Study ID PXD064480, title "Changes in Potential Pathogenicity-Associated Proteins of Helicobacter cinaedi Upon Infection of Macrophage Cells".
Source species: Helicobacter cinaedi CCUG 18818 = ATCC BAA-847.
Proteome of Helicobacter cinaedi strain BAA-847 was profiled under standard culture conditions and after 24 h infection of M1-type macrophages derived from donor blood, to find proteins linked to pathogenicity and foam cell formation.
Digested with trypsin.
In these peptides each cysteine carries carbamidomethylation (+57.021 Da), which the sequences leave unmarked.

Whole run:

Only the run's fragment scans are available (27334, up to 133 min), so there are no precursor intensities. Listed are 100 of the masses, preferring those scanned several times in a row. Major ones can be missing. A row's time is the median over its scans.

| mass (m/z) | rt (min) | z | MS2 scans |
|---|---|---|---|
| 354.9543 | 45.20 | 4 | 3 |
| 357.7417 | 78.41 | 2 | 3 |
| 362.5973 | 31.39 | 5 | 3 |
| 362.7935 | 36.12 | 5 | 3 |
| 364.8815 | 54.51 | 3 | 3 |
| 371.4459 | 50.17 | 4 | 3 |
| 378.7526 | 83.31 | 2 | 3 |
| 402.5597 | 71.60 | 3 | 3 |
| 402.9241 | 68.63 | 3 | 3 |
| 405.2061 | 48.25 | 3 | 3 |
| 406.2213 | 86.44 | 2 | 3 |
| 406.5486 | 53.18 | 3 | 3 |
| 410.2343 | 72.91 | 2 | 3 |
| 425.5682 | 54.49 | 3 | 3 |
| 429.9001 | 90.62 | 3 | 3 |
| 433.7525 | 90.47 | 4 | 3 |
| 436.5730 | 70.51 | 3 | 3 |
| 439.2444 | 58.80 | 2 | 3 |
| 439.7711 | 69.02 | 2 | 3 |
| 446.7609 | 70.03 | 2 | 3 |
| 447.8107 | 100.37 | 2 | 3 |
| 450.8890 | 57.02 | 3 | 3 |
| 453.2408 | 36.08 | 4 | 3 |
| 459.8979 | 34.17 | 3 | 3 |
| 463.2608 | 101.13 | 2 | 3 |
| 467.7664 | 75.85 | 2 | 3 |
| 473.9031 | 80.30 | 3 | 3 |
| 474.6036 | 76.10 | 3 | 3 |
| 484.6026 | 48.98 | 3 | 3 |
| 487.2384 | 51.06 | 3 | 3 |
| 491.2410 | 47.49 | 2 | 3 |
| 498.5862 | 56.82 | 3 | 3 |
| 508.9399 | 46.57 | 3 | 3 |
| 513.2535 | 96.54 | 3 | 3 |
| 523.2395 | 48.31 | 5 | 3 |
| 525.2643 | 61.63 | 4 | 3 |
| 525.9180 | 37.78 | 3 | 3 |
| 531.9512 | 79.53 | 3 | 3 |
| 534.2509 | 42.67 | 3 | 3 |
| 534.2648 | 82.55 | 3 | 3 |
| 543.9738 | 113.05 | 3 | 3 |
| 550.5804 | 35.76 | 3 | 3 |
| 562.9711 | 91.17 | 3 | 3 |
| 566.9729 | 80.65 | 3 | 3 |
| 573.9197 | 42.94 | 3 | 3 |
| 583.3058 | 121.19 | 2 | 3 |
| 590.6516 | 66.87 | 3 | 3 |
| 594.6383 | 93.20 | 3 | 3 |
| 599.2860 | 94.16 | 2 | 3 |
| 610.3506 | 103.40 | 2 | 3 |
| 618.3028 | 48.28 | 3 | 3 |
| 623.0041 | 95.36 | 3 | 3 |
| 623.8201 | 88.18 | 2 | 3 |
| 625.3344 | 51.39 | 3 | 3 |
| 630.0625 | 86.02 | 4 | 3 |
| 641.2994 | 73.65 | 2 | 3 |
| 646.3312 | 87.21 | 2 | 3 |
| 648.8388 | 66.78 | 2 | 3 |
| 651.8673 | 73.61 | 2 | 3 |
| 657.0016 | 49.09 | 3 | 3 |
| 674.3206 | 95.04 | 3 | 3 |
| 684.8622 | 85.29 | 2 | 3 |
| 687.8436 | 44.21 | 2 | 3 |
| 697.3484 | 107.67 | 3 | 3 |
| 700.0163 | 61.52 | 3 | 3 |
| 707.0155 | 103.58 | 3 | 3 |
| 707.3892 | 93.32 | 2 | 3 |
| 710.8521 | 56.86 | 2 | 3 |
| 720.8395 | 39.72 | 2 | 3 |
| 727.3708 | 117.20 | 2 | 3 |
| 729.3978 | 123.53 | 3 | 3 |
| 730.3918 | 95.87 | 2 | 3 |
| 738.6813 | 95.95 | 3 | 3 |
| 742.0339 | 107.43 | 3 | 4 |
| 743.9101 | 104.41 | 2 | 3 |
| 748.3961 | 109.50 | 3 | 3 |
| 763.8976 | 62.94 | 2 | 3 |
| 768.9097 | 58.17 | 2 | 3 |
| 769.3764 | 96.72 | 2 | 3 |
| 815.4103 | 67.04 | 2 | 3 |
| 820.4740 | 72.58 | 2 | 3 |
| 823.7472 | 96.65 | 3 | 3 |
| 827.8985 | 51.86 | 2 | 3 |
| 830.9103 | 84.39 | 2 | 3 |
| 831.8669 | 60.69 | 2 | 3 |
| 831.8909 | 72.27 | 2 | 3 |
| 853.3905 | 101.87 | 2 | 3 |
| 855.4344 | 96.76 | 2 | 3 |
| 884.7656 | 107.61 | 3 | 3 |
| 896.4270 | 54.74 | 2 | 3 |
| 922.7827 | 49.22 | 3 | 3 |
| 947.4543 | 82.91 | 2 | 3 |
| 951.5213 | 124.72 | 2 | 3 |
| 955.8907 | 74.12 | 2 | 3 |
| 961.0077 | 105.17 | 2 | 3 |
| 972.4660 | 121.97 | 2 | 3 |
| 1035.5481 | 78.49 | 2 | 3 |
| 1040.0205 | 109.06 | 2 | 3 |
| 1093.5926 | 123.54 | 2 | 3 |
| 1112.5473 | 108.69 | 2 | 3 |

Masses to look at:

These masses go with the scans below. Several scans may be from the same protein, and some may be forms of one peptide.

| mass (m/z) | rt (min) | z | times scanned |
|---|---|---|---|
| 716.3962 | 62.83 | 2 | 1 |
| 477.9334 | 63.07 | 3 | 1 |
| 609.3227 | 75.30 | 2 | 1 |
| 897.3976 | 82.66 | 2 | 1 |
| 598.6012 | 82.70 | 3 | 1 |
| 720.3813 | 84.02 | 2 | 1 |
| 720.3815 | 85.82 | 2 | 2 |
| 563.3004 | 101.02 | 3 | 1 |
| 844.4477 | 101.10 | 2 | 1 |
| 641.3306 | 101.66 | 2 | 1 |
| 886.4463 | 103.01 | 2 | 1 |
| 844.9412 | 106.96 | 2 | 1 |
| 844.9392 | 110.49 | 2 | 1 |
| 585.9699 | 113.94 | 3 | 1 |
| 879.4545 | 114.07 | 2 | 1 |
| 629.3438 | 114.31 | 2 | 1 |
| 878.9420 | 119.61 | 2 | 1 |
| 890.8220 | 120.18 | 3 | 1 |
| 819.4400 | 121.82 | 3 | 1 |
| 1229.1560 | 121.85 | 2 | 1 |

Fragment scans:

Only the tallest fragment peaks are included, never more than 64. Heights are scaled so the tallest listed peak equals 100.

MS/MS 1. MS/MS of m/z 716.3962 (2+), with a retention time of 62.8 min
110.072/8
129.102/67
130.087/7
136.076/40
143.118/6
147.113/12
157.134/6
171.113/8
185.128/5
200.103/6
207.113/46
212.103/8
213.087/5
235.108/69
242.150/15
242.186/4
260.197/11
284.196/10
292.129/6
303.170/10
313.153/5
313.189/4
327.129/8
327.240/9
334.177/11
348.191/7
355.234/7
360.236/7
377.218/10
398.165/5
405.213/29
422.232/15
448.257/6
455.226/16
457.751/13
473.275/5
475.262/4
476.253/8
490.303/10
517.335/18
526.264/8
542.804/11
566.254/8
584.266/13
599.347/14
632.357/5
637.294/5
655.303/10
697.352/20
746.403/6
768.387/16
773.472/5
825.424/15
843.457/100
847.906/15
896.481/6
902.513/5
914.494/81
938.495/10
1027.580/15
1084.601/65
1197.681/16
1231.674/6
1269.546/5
Proposed peptide: YAIGIAPNDKELK [almost certain, 99%]
Labelled peaks: y1-18 at 129.102; y1-17 at 130.087; immonium Y at 136.076; int(IG-28) at 143.118; y1 at 147.113; int(AI-28) at 157.134; int(IG) at 171.113; int(AI) at 185.128; a2 at 207.113; int(PN) at 212.103; b2 at 235.108; int(AIG) at 242.150; y2-18 at 242.186; y2 at 260.197; int(IGI) at 284.196; int(PND) at 327.129; b3 at 348.191; int(AIGI) at 355.234; a4 at 377.218; int(APND) at 398.165; b4 at 405.213; y7^2 at 422.232; int(PNDK) at 455.226; y8^2 at 457.751; y4 at 517.335; y10^2 at 542.804; int(PNDKE) at 584.266; y11^2 at 599.347; y5 at 632.357; int(PNDKEL) at 697.352; y6 at 746.403; y7 at 843.457; y8-18 at 896.481; y8 at 914.494; y9 at 1027.580; y10 at 1084.601; y11 at 1197.681

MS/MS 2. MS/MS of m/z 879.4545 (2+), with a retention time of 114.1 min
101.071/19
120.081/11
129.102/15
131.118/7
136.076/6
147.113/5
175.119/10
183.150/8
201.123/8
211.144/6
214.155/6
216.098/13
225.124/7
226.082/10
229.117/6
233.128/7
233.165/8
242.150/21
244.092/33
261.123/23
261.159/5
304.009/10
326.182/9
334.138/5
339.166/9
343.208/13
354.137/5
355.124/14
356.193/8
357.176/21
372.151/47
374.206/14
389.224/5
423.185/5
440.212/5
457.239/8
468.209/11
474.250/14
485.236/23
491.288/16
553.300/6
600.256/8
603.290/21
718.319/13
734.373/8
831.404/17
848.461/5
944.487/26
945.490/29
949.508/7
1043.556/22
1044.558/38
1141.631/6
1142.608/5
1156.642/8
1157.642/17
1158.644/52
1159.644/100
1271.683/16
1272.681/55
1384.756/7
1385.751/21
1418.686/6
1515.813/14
Proposed peptide: NEQIDIVIIDEMPAR at M+2 [almost certain, 99%]
Labelled peaks: immonium Q at 101.071; y1 at 175.119; a2 at 216.098; b2-18 at 226.082; b2 at 244.092; y3-17 at 326.182; y3 at 343.208; b3-18 at 354.137; b3-17 at 355.124; int(QID) at 357.176; b3 at 372.151; a4 at 457.239; b4-17 at 468.209; y4 at 474.250; b4 at 485.236; y5 at 603.290; y6 at 718.319; y7 at 831.404; y8 at 944.487; y8+i at 945.490; y9 at 1043.556; y9+i at 1044.558; y10 at 1156.642; y10+i at 1157.642; y10+2i at 1158.644; y12 at 1384.756; y12+i at 1385.751

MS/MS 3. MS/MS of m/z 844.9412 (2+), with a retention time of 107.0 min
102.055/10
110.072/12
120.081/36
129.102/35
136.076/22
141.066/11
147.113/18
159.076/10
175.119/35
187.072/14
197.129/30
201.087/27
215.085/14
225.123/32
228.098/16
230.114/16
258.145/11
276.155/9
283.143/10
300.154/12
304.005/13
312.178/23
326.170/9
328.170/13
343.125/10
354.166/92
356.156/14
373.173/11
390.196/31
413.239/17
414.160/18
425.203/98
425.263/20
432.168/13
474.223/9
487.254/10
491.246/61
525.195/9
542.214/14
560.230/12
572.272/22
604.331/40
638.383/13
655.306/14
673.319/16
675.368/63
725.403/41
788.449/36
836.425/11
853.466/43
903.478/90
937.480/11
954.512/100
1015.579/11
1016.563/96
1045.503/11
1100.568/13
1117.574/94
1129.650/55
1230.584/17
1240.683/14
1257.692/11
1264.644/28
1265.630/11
Proposed peptide: AN[+0.9840]SGTQLIDIALTNEK [almost certain, 98%]
Labelled peaks: immonium E at 102.055; y1-18 at 129.102; y1 at 147.113; a2 at 159.076; b2 at 187.072; y2-18 at 258.145; y2 at 276.155; int(DIA) at 300.154; y3-17 at 373.173; y3 at 390.196; int(IDIA) at 413.239; b5-18 at 414.160; b5 at 432.168; y4-17 at 474.223; y4 at 491.246; b6-18 at 542.214; b6 at 560.230; y5 at 604.331; b7-18 at 655.306; b7 at 673.319; y6 at 675.368; y7 at 788.449; prec-17^2 at 836.425; y8 at 903.478; y9 at 1016.563; y10 at 1129.650; y11-17 at 1240.683; y11 at 1257.692

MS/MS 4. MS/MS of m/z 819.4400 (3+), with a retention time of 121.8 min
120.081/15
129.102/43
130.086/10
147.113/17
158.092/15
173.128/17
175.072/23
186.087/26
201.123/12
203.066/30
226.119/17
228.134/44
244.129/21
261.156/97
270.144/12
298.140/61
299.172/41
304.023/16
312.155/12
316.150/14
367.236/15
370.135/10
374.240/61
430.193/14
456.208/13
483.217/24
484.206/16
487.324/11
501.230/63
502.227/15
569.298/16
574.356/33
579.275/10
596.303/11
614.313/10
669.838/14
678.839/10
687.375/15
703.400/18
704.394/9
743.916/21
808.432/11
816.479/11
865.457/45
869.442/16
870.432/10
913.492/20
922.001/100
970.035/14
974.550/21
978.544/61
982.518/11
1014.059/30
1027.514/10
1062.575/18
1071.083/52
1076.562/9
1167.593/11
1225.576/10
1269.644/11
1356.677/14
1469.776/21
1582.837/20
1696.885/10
Proposed peptide: DSINAILNEIRQDGTLESIINK [almost certain, 99%]
Labelled peaks: y1-18 at 129.102; y1-17 at 130.086; y1 at 147.113; int(NA-28) at 158.092; int(SI-28) at 173.128; a2 at 175.072; int(NA) at 186.087; int(SI) at 201.123; b2 at 203.066; int(IN) at 228.134; y2-17 at 244.129; y2 at 261.156; b3-18 at 298.140; int(INA) at 299.172; b3 at 316.150; y3 at 374.240; b4 at 430.193; b5-18 at 483.217; b5-17 at 484.206; y4 at 487.324; b5 at 501.230; y5 at 574.356; b6-18 at 596.303; b6 at 614.313; y12^2 at 687.375; y6 at 703.400; y13^2 at 743.916; y14^2 at 808.432; y7 at 816.479; y15^2 at 865.457; y16-17^2 at 913.492; y16^2 at 922.001; y17-17^2 at 970.035; y9 at 974.550; y17^2 at 978.544; y18^2 at 1014.059; y19-17^2 at 1062.575; y19^2 at 1071.083

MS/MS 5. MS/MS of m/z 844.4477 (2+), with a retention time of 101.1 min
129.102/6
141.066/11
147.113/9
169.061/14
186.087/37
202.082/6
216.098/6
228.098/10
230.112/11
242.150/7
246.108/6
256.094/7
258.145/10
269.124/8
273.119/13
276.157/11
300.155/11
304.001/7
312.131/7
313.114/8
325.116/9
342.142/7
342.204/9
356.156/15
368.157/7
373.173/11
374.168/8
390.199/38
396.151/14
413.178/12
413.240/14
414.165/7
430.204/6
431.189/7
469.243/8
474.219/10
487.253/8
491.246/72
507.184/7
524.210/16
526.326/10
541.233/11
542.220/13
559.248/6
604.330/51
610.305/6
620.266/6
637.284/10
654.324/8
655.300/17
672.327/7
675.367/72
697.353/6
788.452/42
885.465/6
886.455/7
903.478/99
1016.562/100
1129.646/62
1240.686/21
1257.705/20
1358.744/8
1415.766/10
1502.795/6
Against scan 3, this peptide measures about 0.99 Da lighter. Recurring here: scan 3's y4, y5, y6, y7, y8, y9, y10 and y11. Shifted by that mass: that scan's b2 to 186.087, b5 to 431.189, b6 to 559.248, b7 to 672.327.
Proposed peptide: ANSGTQLIDIALTNEK [almost certain, 99%]
Labelled peaks: y1-18 at 129.102; y1 at 147.113; b2-17 at 169.061; b2 at 186.087; int(NS) at 202.082; int(TN) at 216.098; int(SGT-18) at 228.098; int(TQ) at 230.112; int(QL) at 242.150; int(SGT) at 246.108; b3-17 at 256.094; y2-18 at 258.145; b3 at 273.119; y2 at 276.157; int(DIA) at 300.155; b4-18 at 312.131; b4-17 at 313.114; int(LID) at 342.204; y3-17 at 373.173; int(SGTQ) at 374.168; y3 at 390.199; b5-18 at 413.178; int(IDIA) at 413.240; b5-17 at 414.165; b5 at 431.189; y4-17 at 474.219; y4 at 491.246; b6-18 at 541.233; b6-17 at 542.220; b6 at 559.248; y5 at 604.330; b7-18 at 654.324; b7-17 at 655.300; b7 at 672.327; y6 at 675.367; y7 at 788.452; y8-18 at 885.465; y8-17 at 886.455; y8 at 903.478; y9 at 1016.562; y10 at 1129.646; y11-17 at 1240.686; y11 at 1257.705; y12 at 1358.744; y13 at 1415.766; y14 at 1502.795

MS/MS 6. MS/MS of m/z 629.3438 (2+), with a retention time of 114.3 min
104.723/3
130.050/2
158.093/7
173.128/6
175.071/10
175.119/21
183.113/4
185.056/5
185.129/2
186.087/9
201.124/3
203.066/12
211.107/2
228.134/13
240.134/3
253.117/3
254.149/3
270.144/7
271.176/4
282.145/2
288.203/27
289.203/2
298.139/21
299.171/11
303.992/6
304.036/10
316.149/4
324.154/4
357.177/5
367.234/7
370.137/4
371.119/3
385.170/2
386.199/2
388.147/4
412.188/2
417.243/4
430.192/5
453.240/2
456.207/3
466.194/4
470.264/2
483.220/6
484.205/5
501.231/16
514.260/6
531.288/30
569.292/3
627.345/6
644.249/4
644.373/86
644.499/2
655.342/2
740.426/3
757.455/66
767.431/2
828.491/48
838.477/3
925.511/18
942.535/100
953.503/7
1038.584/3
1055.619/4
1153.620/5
Against scan 4, this peptide measures about 1198.63 Da lighter. Recurring here: scan 4's b2, b3, b4 and b5.
Proposed peptide: DSINAILNEIR [almost certain, 99%]
Labelled peaks: y1-17 at 158.093; int(SI-28) at 173.128; a2 at 175.071; y1 at 175.119; int(SI-18) at 183.113; b2-18 at 185.056; int(AI) at 185.129; int(NA) at 186.087; int(SI) at 201.124; b2 at 203.066; int(IN) at 228.134; y2-17 at 271.176; y2 at 288.203; b3-18 at 298.139; int(INA) at 299.171; b3 at 316.149; int(LNE) at 357.177; y3 at 417.243; b4 at 430.192; int(ILNE) at 470.264; b5-18 at 483.220; b5-17 at 484.205; b5 at 501.231; y4-17 at 514.260; y4 at 531.288; y5-17 at 627.345; y5 at 644.373; y6-17 at 740.426; y6 at 757.455; y7 at 828.491; y8-17 at 925.511; y8 at 942.535; y9-17 at 1038.584; y9 at 1055.619

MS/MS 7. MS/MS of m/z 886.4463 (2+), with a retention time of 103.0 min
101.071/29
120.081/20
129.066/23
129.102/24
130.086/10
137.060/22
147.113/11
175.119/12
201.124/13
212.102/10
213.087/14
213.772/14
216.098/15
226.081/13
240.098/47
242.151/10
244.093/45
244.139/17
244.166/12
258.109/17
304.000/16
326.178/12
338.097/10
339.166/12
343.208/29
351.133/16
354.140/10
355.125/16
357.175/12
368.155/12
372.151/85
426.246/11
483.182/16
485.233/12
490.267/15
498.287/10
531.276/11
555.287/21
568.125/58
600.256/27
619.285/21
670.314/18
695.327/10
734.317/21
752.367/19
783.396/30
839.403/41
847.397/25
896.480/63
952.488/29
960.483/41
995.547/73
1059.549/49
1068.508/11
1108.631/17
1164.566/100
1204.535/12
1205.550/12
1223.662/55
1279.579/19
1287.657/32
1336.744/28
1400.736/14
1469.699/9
Proposed peptide: NEQIDIVIIDEM[+15.9949]PAR [almost certain, 99%]
Labelled peaks: immonium Q at 101.071; y1 at 175.119; a2 at 216.098; b2-18 at 226.081; b2 at 244.093; y3-17 at 326.178; y3 at 343.208; b3-18 at 354.140; b3-17 at 355.125; int(QID) at 357.175; b3 at 372.151; y4-64 at 426.246; b4 at 485.233; y5-64 at 555.287; b5 at 600.256; y5 at 619.285; y6-64 at 670.314; b6-18 at 695.327; y6 at 734.317; y7-64 at 783.396; y7 at 847.397; y8-64 at 896.480; y8 at 960.483; y9-64 at 995.547; y9 at 1059.549; y10-64 at 1108.631; y11-64 at 1223.662; y11 at 1287.657; y12-64 at 1336.744; y12 at 1400.736

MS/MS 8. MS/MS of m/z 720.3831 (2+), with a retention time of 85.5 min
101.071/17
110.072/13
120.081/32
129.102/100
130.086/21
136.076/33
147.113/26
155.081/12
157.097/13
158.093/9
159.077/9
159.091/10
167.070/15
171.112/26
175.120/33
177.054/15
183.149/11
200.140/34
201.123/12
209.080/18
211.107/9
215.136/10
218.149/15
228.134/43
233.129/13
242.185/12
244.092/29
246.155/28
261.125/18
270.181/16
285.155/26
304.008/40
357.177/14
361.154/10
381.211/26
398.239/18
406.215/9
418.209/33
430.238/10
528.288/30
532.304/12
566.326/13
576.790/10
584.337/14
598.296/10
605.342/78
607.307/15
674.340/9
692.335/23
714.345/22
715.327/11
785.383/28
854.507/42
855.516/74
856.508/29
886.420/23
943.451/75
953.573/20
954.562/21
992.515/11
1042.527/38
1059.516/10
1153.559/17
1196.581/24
Proposed peptide: IGVQVGTAGEFYAK [almost certain, 99%]
Labelled peaks: immonium Q at 101.071; immonium F at 120.081; y1-18 at 129.102; y1-17 at 130.086; immonium Y at 136.076; y1 at 147.113; b2 at 171.112; y2-18 at 200.140; y2-17 at 201.123; y2 at 218.149; a3 at 242.185; b3 at 270.181; int(GVQ) at 285.155; y3 at 381.211; b4 at 398.239; y4 at 528.288; y11-18^2 at 576.790; y6 at 714.345; y7 at 785.383; y8 at 886.420; y9 at 943.451; y10 at 1042.527; y11-17 at 1153.559
Further peaks fit a co-eluting peptide: ENLKVPLIVADAR (2+, m/z 719.43): y1 at 175.120; b2 at 244.092; y2 at 246.155; b3 at 357.177; b5 at 584.337; y8 at 854.507; y9 at 953.573

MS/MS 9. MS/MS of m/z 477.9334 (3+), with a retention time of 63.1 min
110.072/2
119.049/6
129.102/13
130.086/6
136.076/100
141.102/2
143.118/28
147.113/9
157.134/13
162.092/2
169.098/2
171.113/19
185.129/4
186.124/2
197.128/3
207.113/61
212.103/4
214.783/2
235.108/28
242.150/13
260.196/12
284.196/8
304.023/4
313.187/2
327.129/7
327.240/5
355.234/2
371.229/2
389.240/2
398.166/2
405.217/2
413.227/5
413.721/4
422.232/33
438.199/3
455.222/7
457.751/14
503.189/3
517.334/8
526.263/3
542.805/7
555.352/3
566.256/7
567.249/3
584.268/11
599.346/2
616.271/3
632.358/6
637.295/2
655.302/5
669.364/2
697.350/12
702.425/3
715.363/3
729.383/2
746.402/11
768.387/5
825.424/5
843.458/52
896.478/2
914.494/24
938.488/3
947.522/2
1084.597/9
The same neutral mass as scan 1, at another charge and at about the same time. Recurring here: scan 1's y6, y7, y7^2, y8, y8^2, y10, y10^2 and y11^2.
Proposed peptide: YAIGIAPNDKELK [almost certain, 99%]
Labelled peaks: y1-18 at 129.102; y1-17 at 130.086; immonium Y at 136.076; int(AP-28) at 141.102; int(IG-28) at 143.118; y1 at 147.113; int(AI-28) at 157.134; int(AP) at 169.098; int(IG) at 171.113; int(AI) at 185.129; a2 at 207.113; int(PN) at 212.103; b2 at 235.108; int(AIG) at 242.150; y2 at 260.196; int(IGI) at 284.196; int(PND) at 327.129; int(AIGI) at 355.234; y3-18 at 371.229; y3 at 389.240; int(APND) at 398.166; b4 at 405.217; y7-18^2 at 413.227; y7-17^2 at 413.721; y7^2 at 422.232; int(PNDK) at 455.222; y8^2 at 457.751; y4 at 517.334; y10^2 at 542.805; int(PNDKE) at 584.268; y11^2 at 599.346; y5 at 632.358; int(PNDKEL) at 697.350; y6-17 at 729.383; y6 at 746.402; y7 at 843.458; y8-18 at 896.478; y8 at 914.494; y10 at 1084.597

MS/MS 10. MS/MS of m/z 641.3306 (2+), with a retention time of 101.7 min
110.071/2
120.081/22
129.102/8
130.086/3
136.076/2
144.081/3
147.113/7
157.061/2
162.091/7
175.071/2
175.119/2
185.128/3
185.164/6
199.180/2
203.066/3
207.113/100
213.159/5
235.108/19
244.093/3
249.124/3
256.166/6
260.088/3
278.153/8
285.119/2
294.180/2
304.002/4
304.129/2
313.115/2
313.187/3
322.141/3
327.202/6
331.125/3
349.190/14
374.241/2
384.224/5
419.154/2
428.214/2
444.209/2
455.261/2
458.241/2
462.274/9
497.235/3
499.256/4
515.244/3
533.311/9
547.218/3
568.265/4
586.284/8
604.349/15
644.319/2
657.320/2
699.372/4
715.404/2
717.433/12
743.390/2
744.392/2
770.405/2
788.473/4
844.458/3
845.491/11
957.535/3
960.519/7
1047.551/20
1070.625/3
Proposed peptide: SFSN[+0.9840]GALAAIAMK [almost certain, 99%]
Labelled peaks: immonium F at 120.081; y1-18 at 129.102; y1-17 at 130.086; y1 at 147.113; int(SN[+0.9840]-28) at 175.071; int(AL) at 185.128; int(SN[+0.9840]) at 203.066; a2 at 207.113; b2 at 235.108; int(N[+0.9840]GA) at 244.093; int(ALA) at 256.166; int(SN[+0.9840]G) at 260.088; y2 at 278.153; b3-18 at 304.129; int(GALA) at 313.187; b3 at 322.141; int(ALAA) at 327.202; int(SN[+0.9840]GA) at 331.125; y3 at 349.190; b4-18 at 419.154; y4 at 462.274; y5 at 533.311; b6-18 at 547.218; y6 at 604.349; y7 at 717.433; y8 at 788.473; y9 at 845.491; y10 at 960.519; y11 at 1047.551

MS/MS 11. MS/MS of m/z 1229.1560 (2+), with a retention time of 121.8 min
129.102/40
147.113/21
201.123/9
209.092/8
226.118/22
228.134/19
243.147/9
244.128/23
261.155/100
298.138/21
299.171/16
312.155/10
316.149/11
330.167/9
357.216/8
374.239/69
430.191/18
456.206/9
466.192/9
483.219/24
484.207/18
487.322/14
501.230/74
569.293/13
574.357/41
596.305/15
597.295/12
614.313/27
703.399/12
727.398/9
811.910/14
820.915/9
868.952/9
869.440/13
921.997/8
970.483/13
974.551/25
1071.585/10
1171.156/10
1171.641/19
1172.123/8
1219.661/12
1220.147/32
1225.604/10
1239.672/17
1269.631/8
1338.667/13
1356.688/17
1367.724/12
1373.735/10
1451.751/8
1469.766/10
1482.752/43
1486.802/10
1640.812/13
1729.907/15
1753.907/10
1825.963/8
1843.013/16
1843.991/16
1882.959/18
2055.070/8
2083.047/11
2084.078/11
Proposed peptide: DSINAILNEIRQDGTLESIINK at M+1 [almost certain, 99%]
Labelled peaks: y1-18 at 129.102; y1 at 147.113; int(SI) at 201.123; int(IN) at 228.134; y2-18 at 243.147; y2-17 at 244.128; y2 at 261.155; b3-18 at 298.138; int(INA) at 299.171; int(LES-18) at 312.155; b3 at 316.149; int(LES) at 330.167; y3-17 at 357.216; y3 at 374.239; b4 at 430.191; b5-18 at 483.219; b5-17 at 484.207; y4 at 487.322; b5 at 501.230; y5 at 574.357; b6-18 at 596.305; b6 at 614.313; y6 at 703.399; b7 at 727.398; b15-18^2 at 811.910; b15^2 at 820.915; b16-17^2 at 868.952; y16^2 at 921.997; b9 at 970.483; y9 at 974.551; prec-17^2 at 1220.147; b11 at 1239.672; b12 at 1367.724; y12 at 1373.735; b13 at 1482.752; b15 at 1640.812; y15 at 1729.907; b16 at 1753.907; y16-17 at 1825.963; b17 at 1882.959; a19 at 2055.070; b19 at 2083.047

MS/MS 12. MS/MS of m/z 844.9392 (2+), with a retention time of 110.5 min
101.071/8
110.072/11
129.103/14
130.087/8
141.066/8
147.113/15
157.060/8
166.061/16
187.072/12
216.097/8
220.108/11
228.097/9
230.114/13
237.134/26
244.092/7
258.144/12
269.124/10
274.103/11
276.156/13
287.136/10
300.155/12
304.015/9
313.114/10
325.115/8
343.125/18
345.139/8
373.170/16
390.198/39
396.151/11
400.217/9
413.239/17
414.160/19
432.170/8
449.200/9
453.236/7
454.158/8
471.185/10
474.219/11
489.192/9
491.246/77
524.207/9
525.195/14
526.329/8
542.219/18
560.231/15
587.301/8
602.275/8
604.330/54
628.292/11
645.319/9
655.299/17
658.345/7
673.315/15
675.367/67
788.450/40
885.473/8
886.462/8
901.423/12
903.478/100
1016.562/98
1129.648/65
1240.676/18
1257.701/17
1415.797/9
Same precursor as scan 3, but 4 min later. Shared peaks include that scan's y4, y5, y6, y7, y8, y9, y10 and y11.
Proposed peptide: AN[+0.9840]SGTQLIDIALTNEK [almost certain, 98%]
Labelled peaks: immonium Q at 101.071; y1-18 at 129.103; y1-17 at 130.087; y1 at 147.113; b2 at 187.072; int(TN) at 216.097; int(TQ) at 230.114; int(NE) at 244.092; y2-18 at 258.144; int(GTQ-18) at 269.124; b3 at 274.103; y2 at 276.156; int(GTQ) at 287.136; int(DIA) at 300.155; b4-18 at 313.114; int(TNE) at 345.139; y3-17 at 373.170; y3 at 390.198; int(GTQL) at 400.217; int(IDIA) at 413.239; b5-18 at 414.160; b5 at 432.170; y4-17 at 474.219; y4 at 491.246; b6-18 at 542.219; b6 at 560.231; y5-17 at 587.301; y5 at 604.330; a7 at 645.319; b7-18 at 655.299; y6-17 at 658.345; b7 at 673.315; y6 at 675.367; y7 at 788.450; y8-18 at 885.473; b9 at 901.423; y8 at 903.478; y9 at 1016.562; y10 at 1129.648; y11-17 at 1240.676; y11 at 1257.701

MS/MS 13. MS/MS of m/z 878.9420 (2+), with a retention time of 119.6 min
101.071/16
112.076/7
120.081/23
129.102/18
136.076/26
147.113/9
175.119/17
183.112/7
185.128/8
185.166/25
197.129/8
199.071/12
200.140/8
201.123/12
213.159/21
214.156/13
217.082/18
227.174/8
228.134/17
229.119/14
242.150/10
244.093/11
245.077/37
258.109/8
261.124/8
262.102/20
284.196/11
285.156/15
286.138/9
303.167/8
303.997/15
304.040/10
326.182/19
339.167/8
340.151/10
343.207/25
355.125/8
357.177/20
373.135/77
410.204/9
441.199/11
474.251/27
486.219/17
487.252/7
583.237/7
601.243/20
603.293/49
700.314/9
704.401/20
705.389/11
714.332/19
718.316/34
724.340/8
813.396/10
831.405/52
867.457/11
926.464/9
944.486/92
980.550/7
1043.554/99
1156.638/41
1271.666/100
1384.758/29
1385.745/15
Proposed peptide: N[+0.9840]EQIDIVIIDEMPAR [almost certain, 98%]
Labelled peaks: immonium Q at 101.071; y1 at 175.119; int(IV-28) at 185.166; int(ID-28) at 201.123; int(IV) at 213.159; int(QI-28) at 214.156; a2 at 217.082; int(II) at 227.174; int(ID) at 229.119; int(QI) at 242.150; b2 at 245.077; int(EQ) at 258.109; y3-17 at 326.182; y3 at 343.207; b3-18 at 355.125; int(QID) at 357.177; b3 at 373.135; y4 at 474.251; b4 at 486.219; b5-18 at 583.237; b5 at 601.243; y5 at 603.293; y6-18 at 700.314; b6 at 714.332; y6 at 718.316; b7 at 813.396; y7 at 831.405; y8-18 at 926.464; y8 at 944.486; y9 at 1043.554; y10 at 1156.638; y11 at 1271.666; y12 at 1384.758

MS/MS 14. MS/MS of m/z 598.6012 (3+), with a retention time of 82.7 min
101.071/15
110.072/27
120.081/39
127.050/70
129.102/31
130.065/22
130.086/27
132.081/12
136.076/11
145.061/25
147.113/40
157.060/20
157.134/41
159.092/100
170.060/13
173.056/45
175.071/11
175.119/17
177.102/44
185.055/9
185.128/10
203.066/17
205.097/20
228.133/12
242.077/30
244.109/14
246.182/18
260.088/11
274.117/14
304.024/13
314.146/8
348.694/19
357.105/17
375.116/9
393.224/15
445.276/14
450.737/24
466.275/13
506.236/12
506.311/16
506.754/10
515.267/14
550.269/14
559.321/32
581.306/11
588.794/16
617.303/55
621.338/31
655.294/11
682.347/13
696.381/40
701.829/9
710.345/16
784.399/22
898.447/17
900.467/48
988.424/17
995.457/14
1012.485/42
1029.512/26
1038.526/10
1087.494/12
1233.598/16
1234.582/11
Proposed peptide: GDSDWGFEGFHNAQVK [almost certain, 99%]
Labelled peaks: immonium Q at 101.071; immonium H at 110.072; immonium F at 120.081; y1-18 at 129.102; y1-17 at 130.086; a2 at 145.061; y1 at 147.113; immonium W at 159.092; b2 at 173.056; int(DS-28) at 175.071; int(GF-28) at 177.102; int(DS-18) at 185.055; int(DS) at 203.066; int(GF) at 205.097; int(QV) at 228.133; b3-18 at 242.077; int(WG) at 244.109; y2 at 246.182; b3 at 260.088; int(NAQ) at 314.146; y6^2 at 348.694; b4-18 at 357.105; b4 at 375.116; y4 at 445.276; y8^2 at 450.737; y9^2 at 515.267; y5 at 559.321; y10^2 at 588.794; y11^2 at 617.303; y6 at 696.381; y12-17^2 at 701.829; y12^2 at 710.345; y8 at 900.467; y9-17 at 1012.485; y9 at 1029.512; y11 at 1233.598
Further peaks fit a co-eluting peptide: ALNNYDIAFR (2+, m/z 598.81): y1 at 175.119; b2 at 185.128; y3 at 393.224; y4 at 506.311; y5 at 621.338; y6 at 784.399; y7 at 898.447

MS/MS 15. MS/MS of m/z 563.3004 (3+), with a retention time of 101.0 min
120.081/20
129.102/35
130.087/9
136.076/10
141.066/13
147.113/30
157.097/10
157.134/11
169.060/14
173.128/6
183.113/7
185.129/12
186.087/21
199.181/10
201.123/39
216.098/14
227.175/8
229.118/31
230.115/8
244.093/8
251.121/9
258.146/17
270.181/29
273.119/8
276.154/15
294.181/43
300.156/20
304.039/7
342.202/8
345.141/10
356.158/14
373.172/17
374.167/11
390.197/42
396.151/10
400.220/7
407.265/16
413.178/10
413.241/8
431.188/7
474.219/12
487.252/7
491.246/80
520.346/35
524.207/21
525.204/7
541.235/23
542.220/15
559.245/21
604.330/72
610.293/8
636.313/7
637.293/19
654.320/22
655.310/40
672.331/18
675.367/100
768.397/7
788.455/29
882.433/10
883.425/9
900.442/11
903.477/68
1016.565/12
Same neutral mass as scan 5, in a different charge state and at about the same time. Recurring here: scan 5's y2, y3, y4, y5, y6, y7, y8 and y9.
Proposed peptide: ANSGTQLIDIALTNEK [almost certain, 99%]
Labelled peaks: y1-18 at 129.102; y1-17 at 130.087; y1 at 147.113; int(IA-28) at 157.134; b2-17 at 169.060; int(IA) at 185.129; b2 at 186.087; int(LI-28) at 199.181; int(ID-28) at 201.123; int(TN) at 216.098; int(LI) at 227.175; int(ID) at 229.118; int(TQ) at 230.115; int(NE) at 244.093; y2-18 at 258.146; b3 at 273.119; y2 at 276.154; int(DIA) at 300.156; int(LID) at 342.202; int(TNE) at 345.141; y3-17 at 373.172; int(SGTQ) at 374.167; y3 at 390.197; int(GTQL) at 400.220; b5-18 at 413.178; int(IDIA) at 413.241; b5 at 431.188; y4-17 at 474.219; y4 at 491.246; b6-18 at 541.235; b6-17 at 542.220; b6 at 559.245; y5 at 604.330; b7-18 at 654.320; b7-17 at 655.310; b7 at 672.331; y6 at 675.367; y7 at 788.455; b9-18 at 882.433; b9 at 900.442; y8 at 903.477; y9 at 1016.565

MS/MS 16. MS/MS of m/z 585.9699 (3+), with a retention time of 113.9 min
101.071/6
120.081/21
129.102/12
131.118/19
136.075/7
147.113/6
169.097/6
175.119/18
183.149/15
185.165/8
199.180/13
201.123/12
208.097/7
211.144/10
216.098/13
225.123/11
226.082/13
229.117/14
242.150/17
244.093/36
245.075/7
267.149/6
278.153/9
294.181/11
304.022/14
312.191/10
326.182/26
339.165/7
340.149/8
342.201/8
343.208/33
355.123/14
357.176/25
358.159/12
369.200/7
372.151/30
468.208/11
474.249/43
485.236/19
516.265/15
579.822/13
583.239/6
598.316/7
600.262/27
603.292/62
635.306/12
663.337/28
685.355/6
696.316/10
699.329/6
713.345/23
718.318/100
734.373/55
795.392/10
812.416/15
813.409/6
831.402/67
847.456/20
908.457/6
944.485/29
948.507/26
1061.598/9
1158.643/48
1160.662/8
Relative to scan 13, this peptide measures about 0.98 Da lighter. Shared peaks include that scan's y1, y3, y4, y5, y6, y7 and y8. Moved by the same mass: that scan's b2 to 244.093, b3 to 372.151, b4 to 485.236, b5 to 600.262, b6 to 713.345.
Proposed peptide: NEQIDIVIIDEMPAR [almost certain, 99%]
Labelled peaks: immonium Q at 101.071; int(PA) at 169.097; y1 at 175.119; a2 at 216.098; b2-18 at 226.082; y4-17^2 at 229.117; b2 at 244.093; int(DE) at 245.075; y3-17 at 326.182; int(IDE-18) at 340.149; int(IDI) at 342.201; y3 at 343.208; b3-17 at 355.123; int(QID) at 357.176; int(IDE) at 358.159; b3 at 372.151; b4-17 at 468.208; y4 at 474.249; b4 at 485.236; b5-17 at 583.239; b5 at 600.262; y5 at 603.292; a6 at 685.355; b6-17 at 696.316; b6 at 713.345; y6 at 718.318; b7-17 at 795.392; b7 at 812.416; y7 at 831.402; y8 at 944.485
Further peaks fit a co-eluting peptide: LQNELPLTIAFFHGR (3+, m/z 585.99): b2 at 242.150; y3 at 369.200; y4 at 516.265; b5 at 598.316; y5 at 663.337; y6 at 734.373; y7 at 847.456; y8 at 948.507; y10 at 1158.643

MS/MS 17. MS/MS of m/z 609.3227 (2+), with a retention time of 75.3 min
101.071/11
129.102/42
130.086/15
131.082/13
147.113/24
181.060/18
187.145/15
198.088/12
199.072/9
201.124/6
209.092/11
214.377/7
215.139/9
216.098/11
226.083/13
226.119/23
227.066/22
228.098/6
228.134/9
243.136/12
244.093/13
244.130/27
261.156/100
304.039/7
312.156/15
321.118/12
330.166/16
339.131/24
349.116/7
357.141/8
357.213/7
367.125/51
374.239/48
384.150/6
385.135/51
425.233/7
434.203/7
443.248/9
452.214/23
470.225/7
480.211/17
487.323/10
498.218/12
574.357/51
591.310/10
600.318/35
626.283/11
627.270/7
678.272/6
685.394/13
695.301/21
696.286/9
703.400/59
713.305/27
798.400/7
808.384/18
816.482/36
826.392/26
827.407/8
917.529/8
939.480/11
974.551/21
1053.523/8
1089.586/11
Compared with scan 4, the neutral mass is about 1238.67 Da lighter. Recurring here: that scan's y1, y2, y3, y4, y5, y6, y7 and y9.
Proposed peptide: QDGTLESIINK [almost certain, 99%]
Labelled peaks: a1 at 101.071; y1-18 at 129.102; y1-17 at 130.086; y1 at 147.113; int(TL-28) at 187.145; int(SI) at 201.124; int(TL) at 215.139; a2 at 216.098; b2-18 at 226.083; b2-17 at 227.066; int(IN) at 228.134; int(LE) at 243.136; b2 at 244.093; y2-17 at 244.130; y2 at 261.156; int(LES-18) at 312.156; int(LES) at 330.166; y3-17 at 357.213; y3 at 374.239; b4-18 at 384.150; b4-17 at 385.135; int(LESI) at 443.248; y4 at 487.323; b5-17 at 498.218; y5 at 574.357; prec-18^2 at 600.318; b6-18 at 626.283; y6-18 at 685.394; y6 at 703.400; b7-18 at 713.305; y7 at 816.482; b8-18 at 826.392; y8 at 917.529; b9-18 at 939.480; y9 at 974.551; b10-18 at 1053.523; y10 at 1089.586

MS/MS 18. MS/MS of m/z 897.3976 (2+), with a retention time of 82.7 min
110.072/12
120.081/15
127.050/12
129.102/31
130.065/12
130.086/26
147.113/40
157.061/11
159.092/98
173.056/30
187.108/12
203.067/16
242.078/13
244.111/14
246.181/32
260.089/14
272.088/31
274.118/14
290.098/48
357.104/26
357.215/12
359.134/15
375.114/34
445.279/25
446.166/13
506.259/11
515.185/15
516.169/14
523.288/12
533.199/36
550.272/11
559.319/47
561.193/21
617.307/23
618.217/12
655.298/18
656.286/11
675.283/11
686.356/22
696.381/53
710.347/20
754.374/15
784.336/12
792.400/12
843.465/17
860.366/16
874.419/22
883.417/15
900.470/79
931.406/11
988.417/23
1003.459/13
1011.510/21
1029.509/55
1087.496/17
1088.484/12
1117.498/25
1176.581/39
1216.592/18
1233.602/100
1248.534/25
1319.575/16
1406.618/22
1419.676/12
Same neutral mass as scan 14, in a different charge state and at about the same time. Recurring here: that scan's y4, y5, y6, y8, y9, y11, y11^2 and y12^2.
Proposed peptide: GDSDWGFEGFHNAQVK [almost certain, 99%]
Labelled peaks: immonium H at 110.072; immonium F at 120.081; y1-18 at 129.102; y1-17 at 130.086; y1 at 147.113; immonium W at 159.092; b2 at 173.056; int(DS) at 203.067; b3-18 at 242.078; int(WG) at 244.111; y2 at 246.181; b3 at 260.089; b4-18 at 357.104; y3-17 at 357.215; int(DWG) at 359.134; b4 at 375.114; y4 at 445.279; int(SDWG) at 446.166; y9-18^2 at 506.259; a5 at 533.199; y5 at 559.319; b5 at 561.193; y11^2 at 617.307; b6 at 618.217; y6 at 696.381; y12^2 at 710.347; y15-17^2 at 860.366; y8 at 900.470; y9-18 at 1011.510; y9 at 1029.509; y10 at 1176.581; y11-17 at 1216.592; y11 at 1233.602; y12 at 1419.676

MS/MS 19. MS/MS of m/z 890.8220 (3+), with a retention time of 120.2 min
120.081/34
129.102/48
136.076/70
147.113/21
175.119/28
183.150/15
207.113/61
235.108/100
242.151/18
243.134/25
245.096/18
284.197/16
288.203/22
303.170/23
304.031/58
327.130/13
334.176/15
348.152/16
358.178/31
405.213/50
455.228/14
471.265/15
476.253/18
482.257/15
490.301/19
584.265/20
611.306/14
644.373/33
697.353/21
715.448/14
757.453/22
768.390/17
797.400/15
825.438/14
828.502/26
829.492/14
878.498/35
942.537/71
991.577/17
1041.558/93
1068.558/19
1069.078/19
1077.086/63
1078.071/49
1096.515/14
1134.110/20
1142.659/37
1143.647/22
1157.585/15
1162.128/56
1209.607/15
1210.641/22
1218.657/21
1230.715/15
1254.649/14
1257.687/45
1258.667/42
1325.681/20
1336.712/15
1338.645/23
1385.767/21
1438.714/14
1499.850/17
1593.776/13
Against scan 9, this peptide measures about 1238.67 Da heavier. Recurring here: scan 9's b2 and b4. Moved by the same mass, divided by the ion's charge: that scan's y1 to 1385.767 (y12 here), y7^2 to 1041.558 (y18^2 here), y8^2 to 1077.086 (y19^2 here), y10^2 to 1162.128 (y21^2 here), y11^2 to 1218.657 (y22^2 here).
Proposed peptide: YAIGIAPNDKELKDSINAILNEIR [almost certain, 99%]
Labelled peaks: immonium Y at 136.076; y1 at 175.119; a2 at 207.113; b2 at 235.108; int(AIG) at 242.151; int(EL) at 243.134; int(IGI) at 284.197; y2 at 288.203; int(PND) at 327.130; b4 at 405.213; int(PNDK) at 455.228; int(PNDKE) at 584.265; y5 at 644.373; int(PNDKEL) at 697.353; y6 at 757.453; y7 at 828.502; y15^2 at 878.498; y8 at 942.537; y18^2 at 1041.558; y19-17^2 at 1068.558; y19^2 at 1077.086; y10 at 1142.659; y21^2 at 1162.128; y22^2 at 1218.657; y11 at 1257.687; y12 at 1385.767
Further peaks fit a co-eluting peptide: M[+15.9949]PILGFDDVTKVELEQIDETFSK (3+, m/z 890.78): y1 at 147.113; b2 at 245.096; b3 at 358.178; b4 at 471.265; y4 at 482.257; y5 at 611.306; y9 at 1096.515; y10 at 1209.607; y11 at 1338.645

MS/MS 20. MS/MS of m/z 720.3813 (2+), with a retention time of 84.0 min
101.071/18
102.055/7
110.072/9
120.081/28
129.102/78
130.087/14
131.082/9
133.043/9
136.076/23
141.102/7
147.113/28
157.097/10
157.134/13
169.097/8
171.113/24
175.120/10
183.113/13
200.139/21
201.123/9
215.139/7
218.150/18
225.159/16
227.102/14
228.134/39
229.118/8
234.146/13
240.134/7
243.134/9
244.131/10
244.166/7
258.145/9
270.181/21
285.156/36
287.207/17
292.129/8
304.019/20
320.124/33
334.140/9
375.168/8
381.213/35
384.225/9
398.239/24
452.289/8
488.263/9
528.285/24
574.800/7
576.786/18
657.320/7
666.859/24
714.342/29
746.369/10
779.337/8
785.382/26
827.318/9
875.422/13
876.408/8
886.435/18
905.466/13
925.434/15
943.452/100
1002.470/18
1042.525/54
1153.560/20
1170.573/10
The same precursor as scan 8. The peaks in common include that scan's y2, y3, y4, y6, y7, y8, y9 and y10.
Proposed peptide: IGVQVGTAGEFYAK [almost certain, 99%]
Labelled peaks: immonium Q at 101.071; immonium E at 102.055; immonium F at 120.081; y1-18 at 129.102; y1-17 at 130.087; immonium Y at 136.076; y1 at 147.113; int(GV) at 157.097; b2 at 171.113; y2-18 at 200.139; y2-17 at 201.123; y2 at 218.150; int(VQ) at 228.134; int(VGT-18) at 240.134; int(VGT) at 258.145; b3 at 270.181; int(GVQ) at 285.156; int(GEF) at 334.140; y3 at 381.213; int(GVQV) at 384.225; b4 at 398.239; y4 at 528.285; y11-18^2 at 576.786; y5 at 657.320; y6 at 714.342; y7 at 785.382; y8 at 886.435; y9-18 at 925.434; y9 at 943.452; y10 at 1042.525; y11-17 at 1153.560; y11 at 1170.573

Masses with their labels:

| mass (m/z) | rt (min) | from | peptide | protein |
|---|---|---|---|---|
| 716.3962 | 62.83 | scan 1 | YAIGIAPNDKELK | Arginine-binding periplasmic protein (A0AAI8MNC8) |
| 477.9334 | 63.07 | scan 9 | YAIGIAPNDKELK | Arginine-binding periplasmic protein (A0AAI8MNC8) |
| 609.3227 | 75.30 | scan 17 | QDGTLESIINK | Arginine-binding periplasmic protein (A0AAI8MNC8) |
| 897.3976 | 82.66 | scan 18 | GDSDWGFEGFHNAQVK | Arginine-binding periplasmic protein (A0AAI8MNC8) |
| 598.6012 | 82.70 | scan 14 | GDSDWGFEGFHNAQVK | Arginine-binding periplasmic protein (A0AAI8MNC8) |
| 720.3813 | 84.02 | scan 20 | IGVQVGTAGEFYAK | Arginine-binding periplasmic protein (A0AAI8MNC8) |
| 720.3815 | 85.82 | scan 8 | IGVQVGTAGEFYAK | Arginine-binding periplasmic protein (A0AAI8MNC8) |
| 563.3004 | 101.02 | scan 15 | ANSGTQLIDIALTNEK | Arginine-binding periplasmic protein (A0AAI8MNC8) |
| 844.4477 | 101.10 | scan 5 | ANSGTQLIDIALTNEK | Arginine-binding periplasmic protein (A0AAI8MNC8) |
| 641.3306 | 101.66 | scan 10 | SFSN[+0.9840]GALAAIAMK | Arginine-binding periplasmic protein (A0AAI8MNC8) |
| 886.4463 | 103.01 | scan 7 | NEQIDIVIIDEM[+15.9949]PAR | Arginine-binding periplasmic protein (A0AAI8MNC8) |
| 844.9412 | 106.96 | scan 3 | AN[+0.9840]SGTQLIDIALTNEK | Arginine-binding periplasmic protein (A0AAI8MNC8) |
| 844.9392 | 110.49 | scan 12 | AN[+0.9840]SGTQLIDIALTNEK | Arginine-binding periplasmic protein (A0AAI8MNC8) |
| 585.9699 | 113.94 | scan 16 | NEQIDIVIIDEMPAR | Arginine-binding periplasmic protein (A0AAI8MNC8) |
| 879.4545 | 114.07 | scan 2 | NEQIDIVIIDEMPAR at M+2 | Arginine-binding periplasmic protein (A0AAI8MNC8) |
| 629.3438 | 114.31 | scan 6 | DSINAILNEIR | Arginine-binding periplasmic protein (A0AAI8MNC8) |
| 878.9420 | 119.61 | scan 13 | N[+0.9840]EQIDIVIIDEMPAR | Arginine-binding periplasmic protein (A0AAI8MNC8) |
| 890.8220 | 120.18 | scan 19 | YAIGIAPNDKELKDSINAILNEIR | Arginine-binding periplasmic protein (A0AAI8MNC8) |
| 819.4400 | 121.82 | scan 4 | DSINAILNEIRQDGTLESIINK | Arginine-binding periplasmic protein (A0AAI8MNC8) |
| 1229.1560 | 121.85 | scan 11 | DSINAILNEIRQDGTLESIINK at M+1 | Arginine-binding periplasmic protein (A0AAI8MNC8) |

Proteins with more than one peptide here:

- Scans 1, 2, 3, 4, 5, 6, 7, 8, 9, 10, 11, 12, 13, 14, 15, 16, 17, 18, 19 and 20: 10 peptides of Arginine-binding periplasmic protein (HCBAA847_0854, A0AAI8MNC8). These scans cover residues 158-215 and 220-270 of its 274 residues.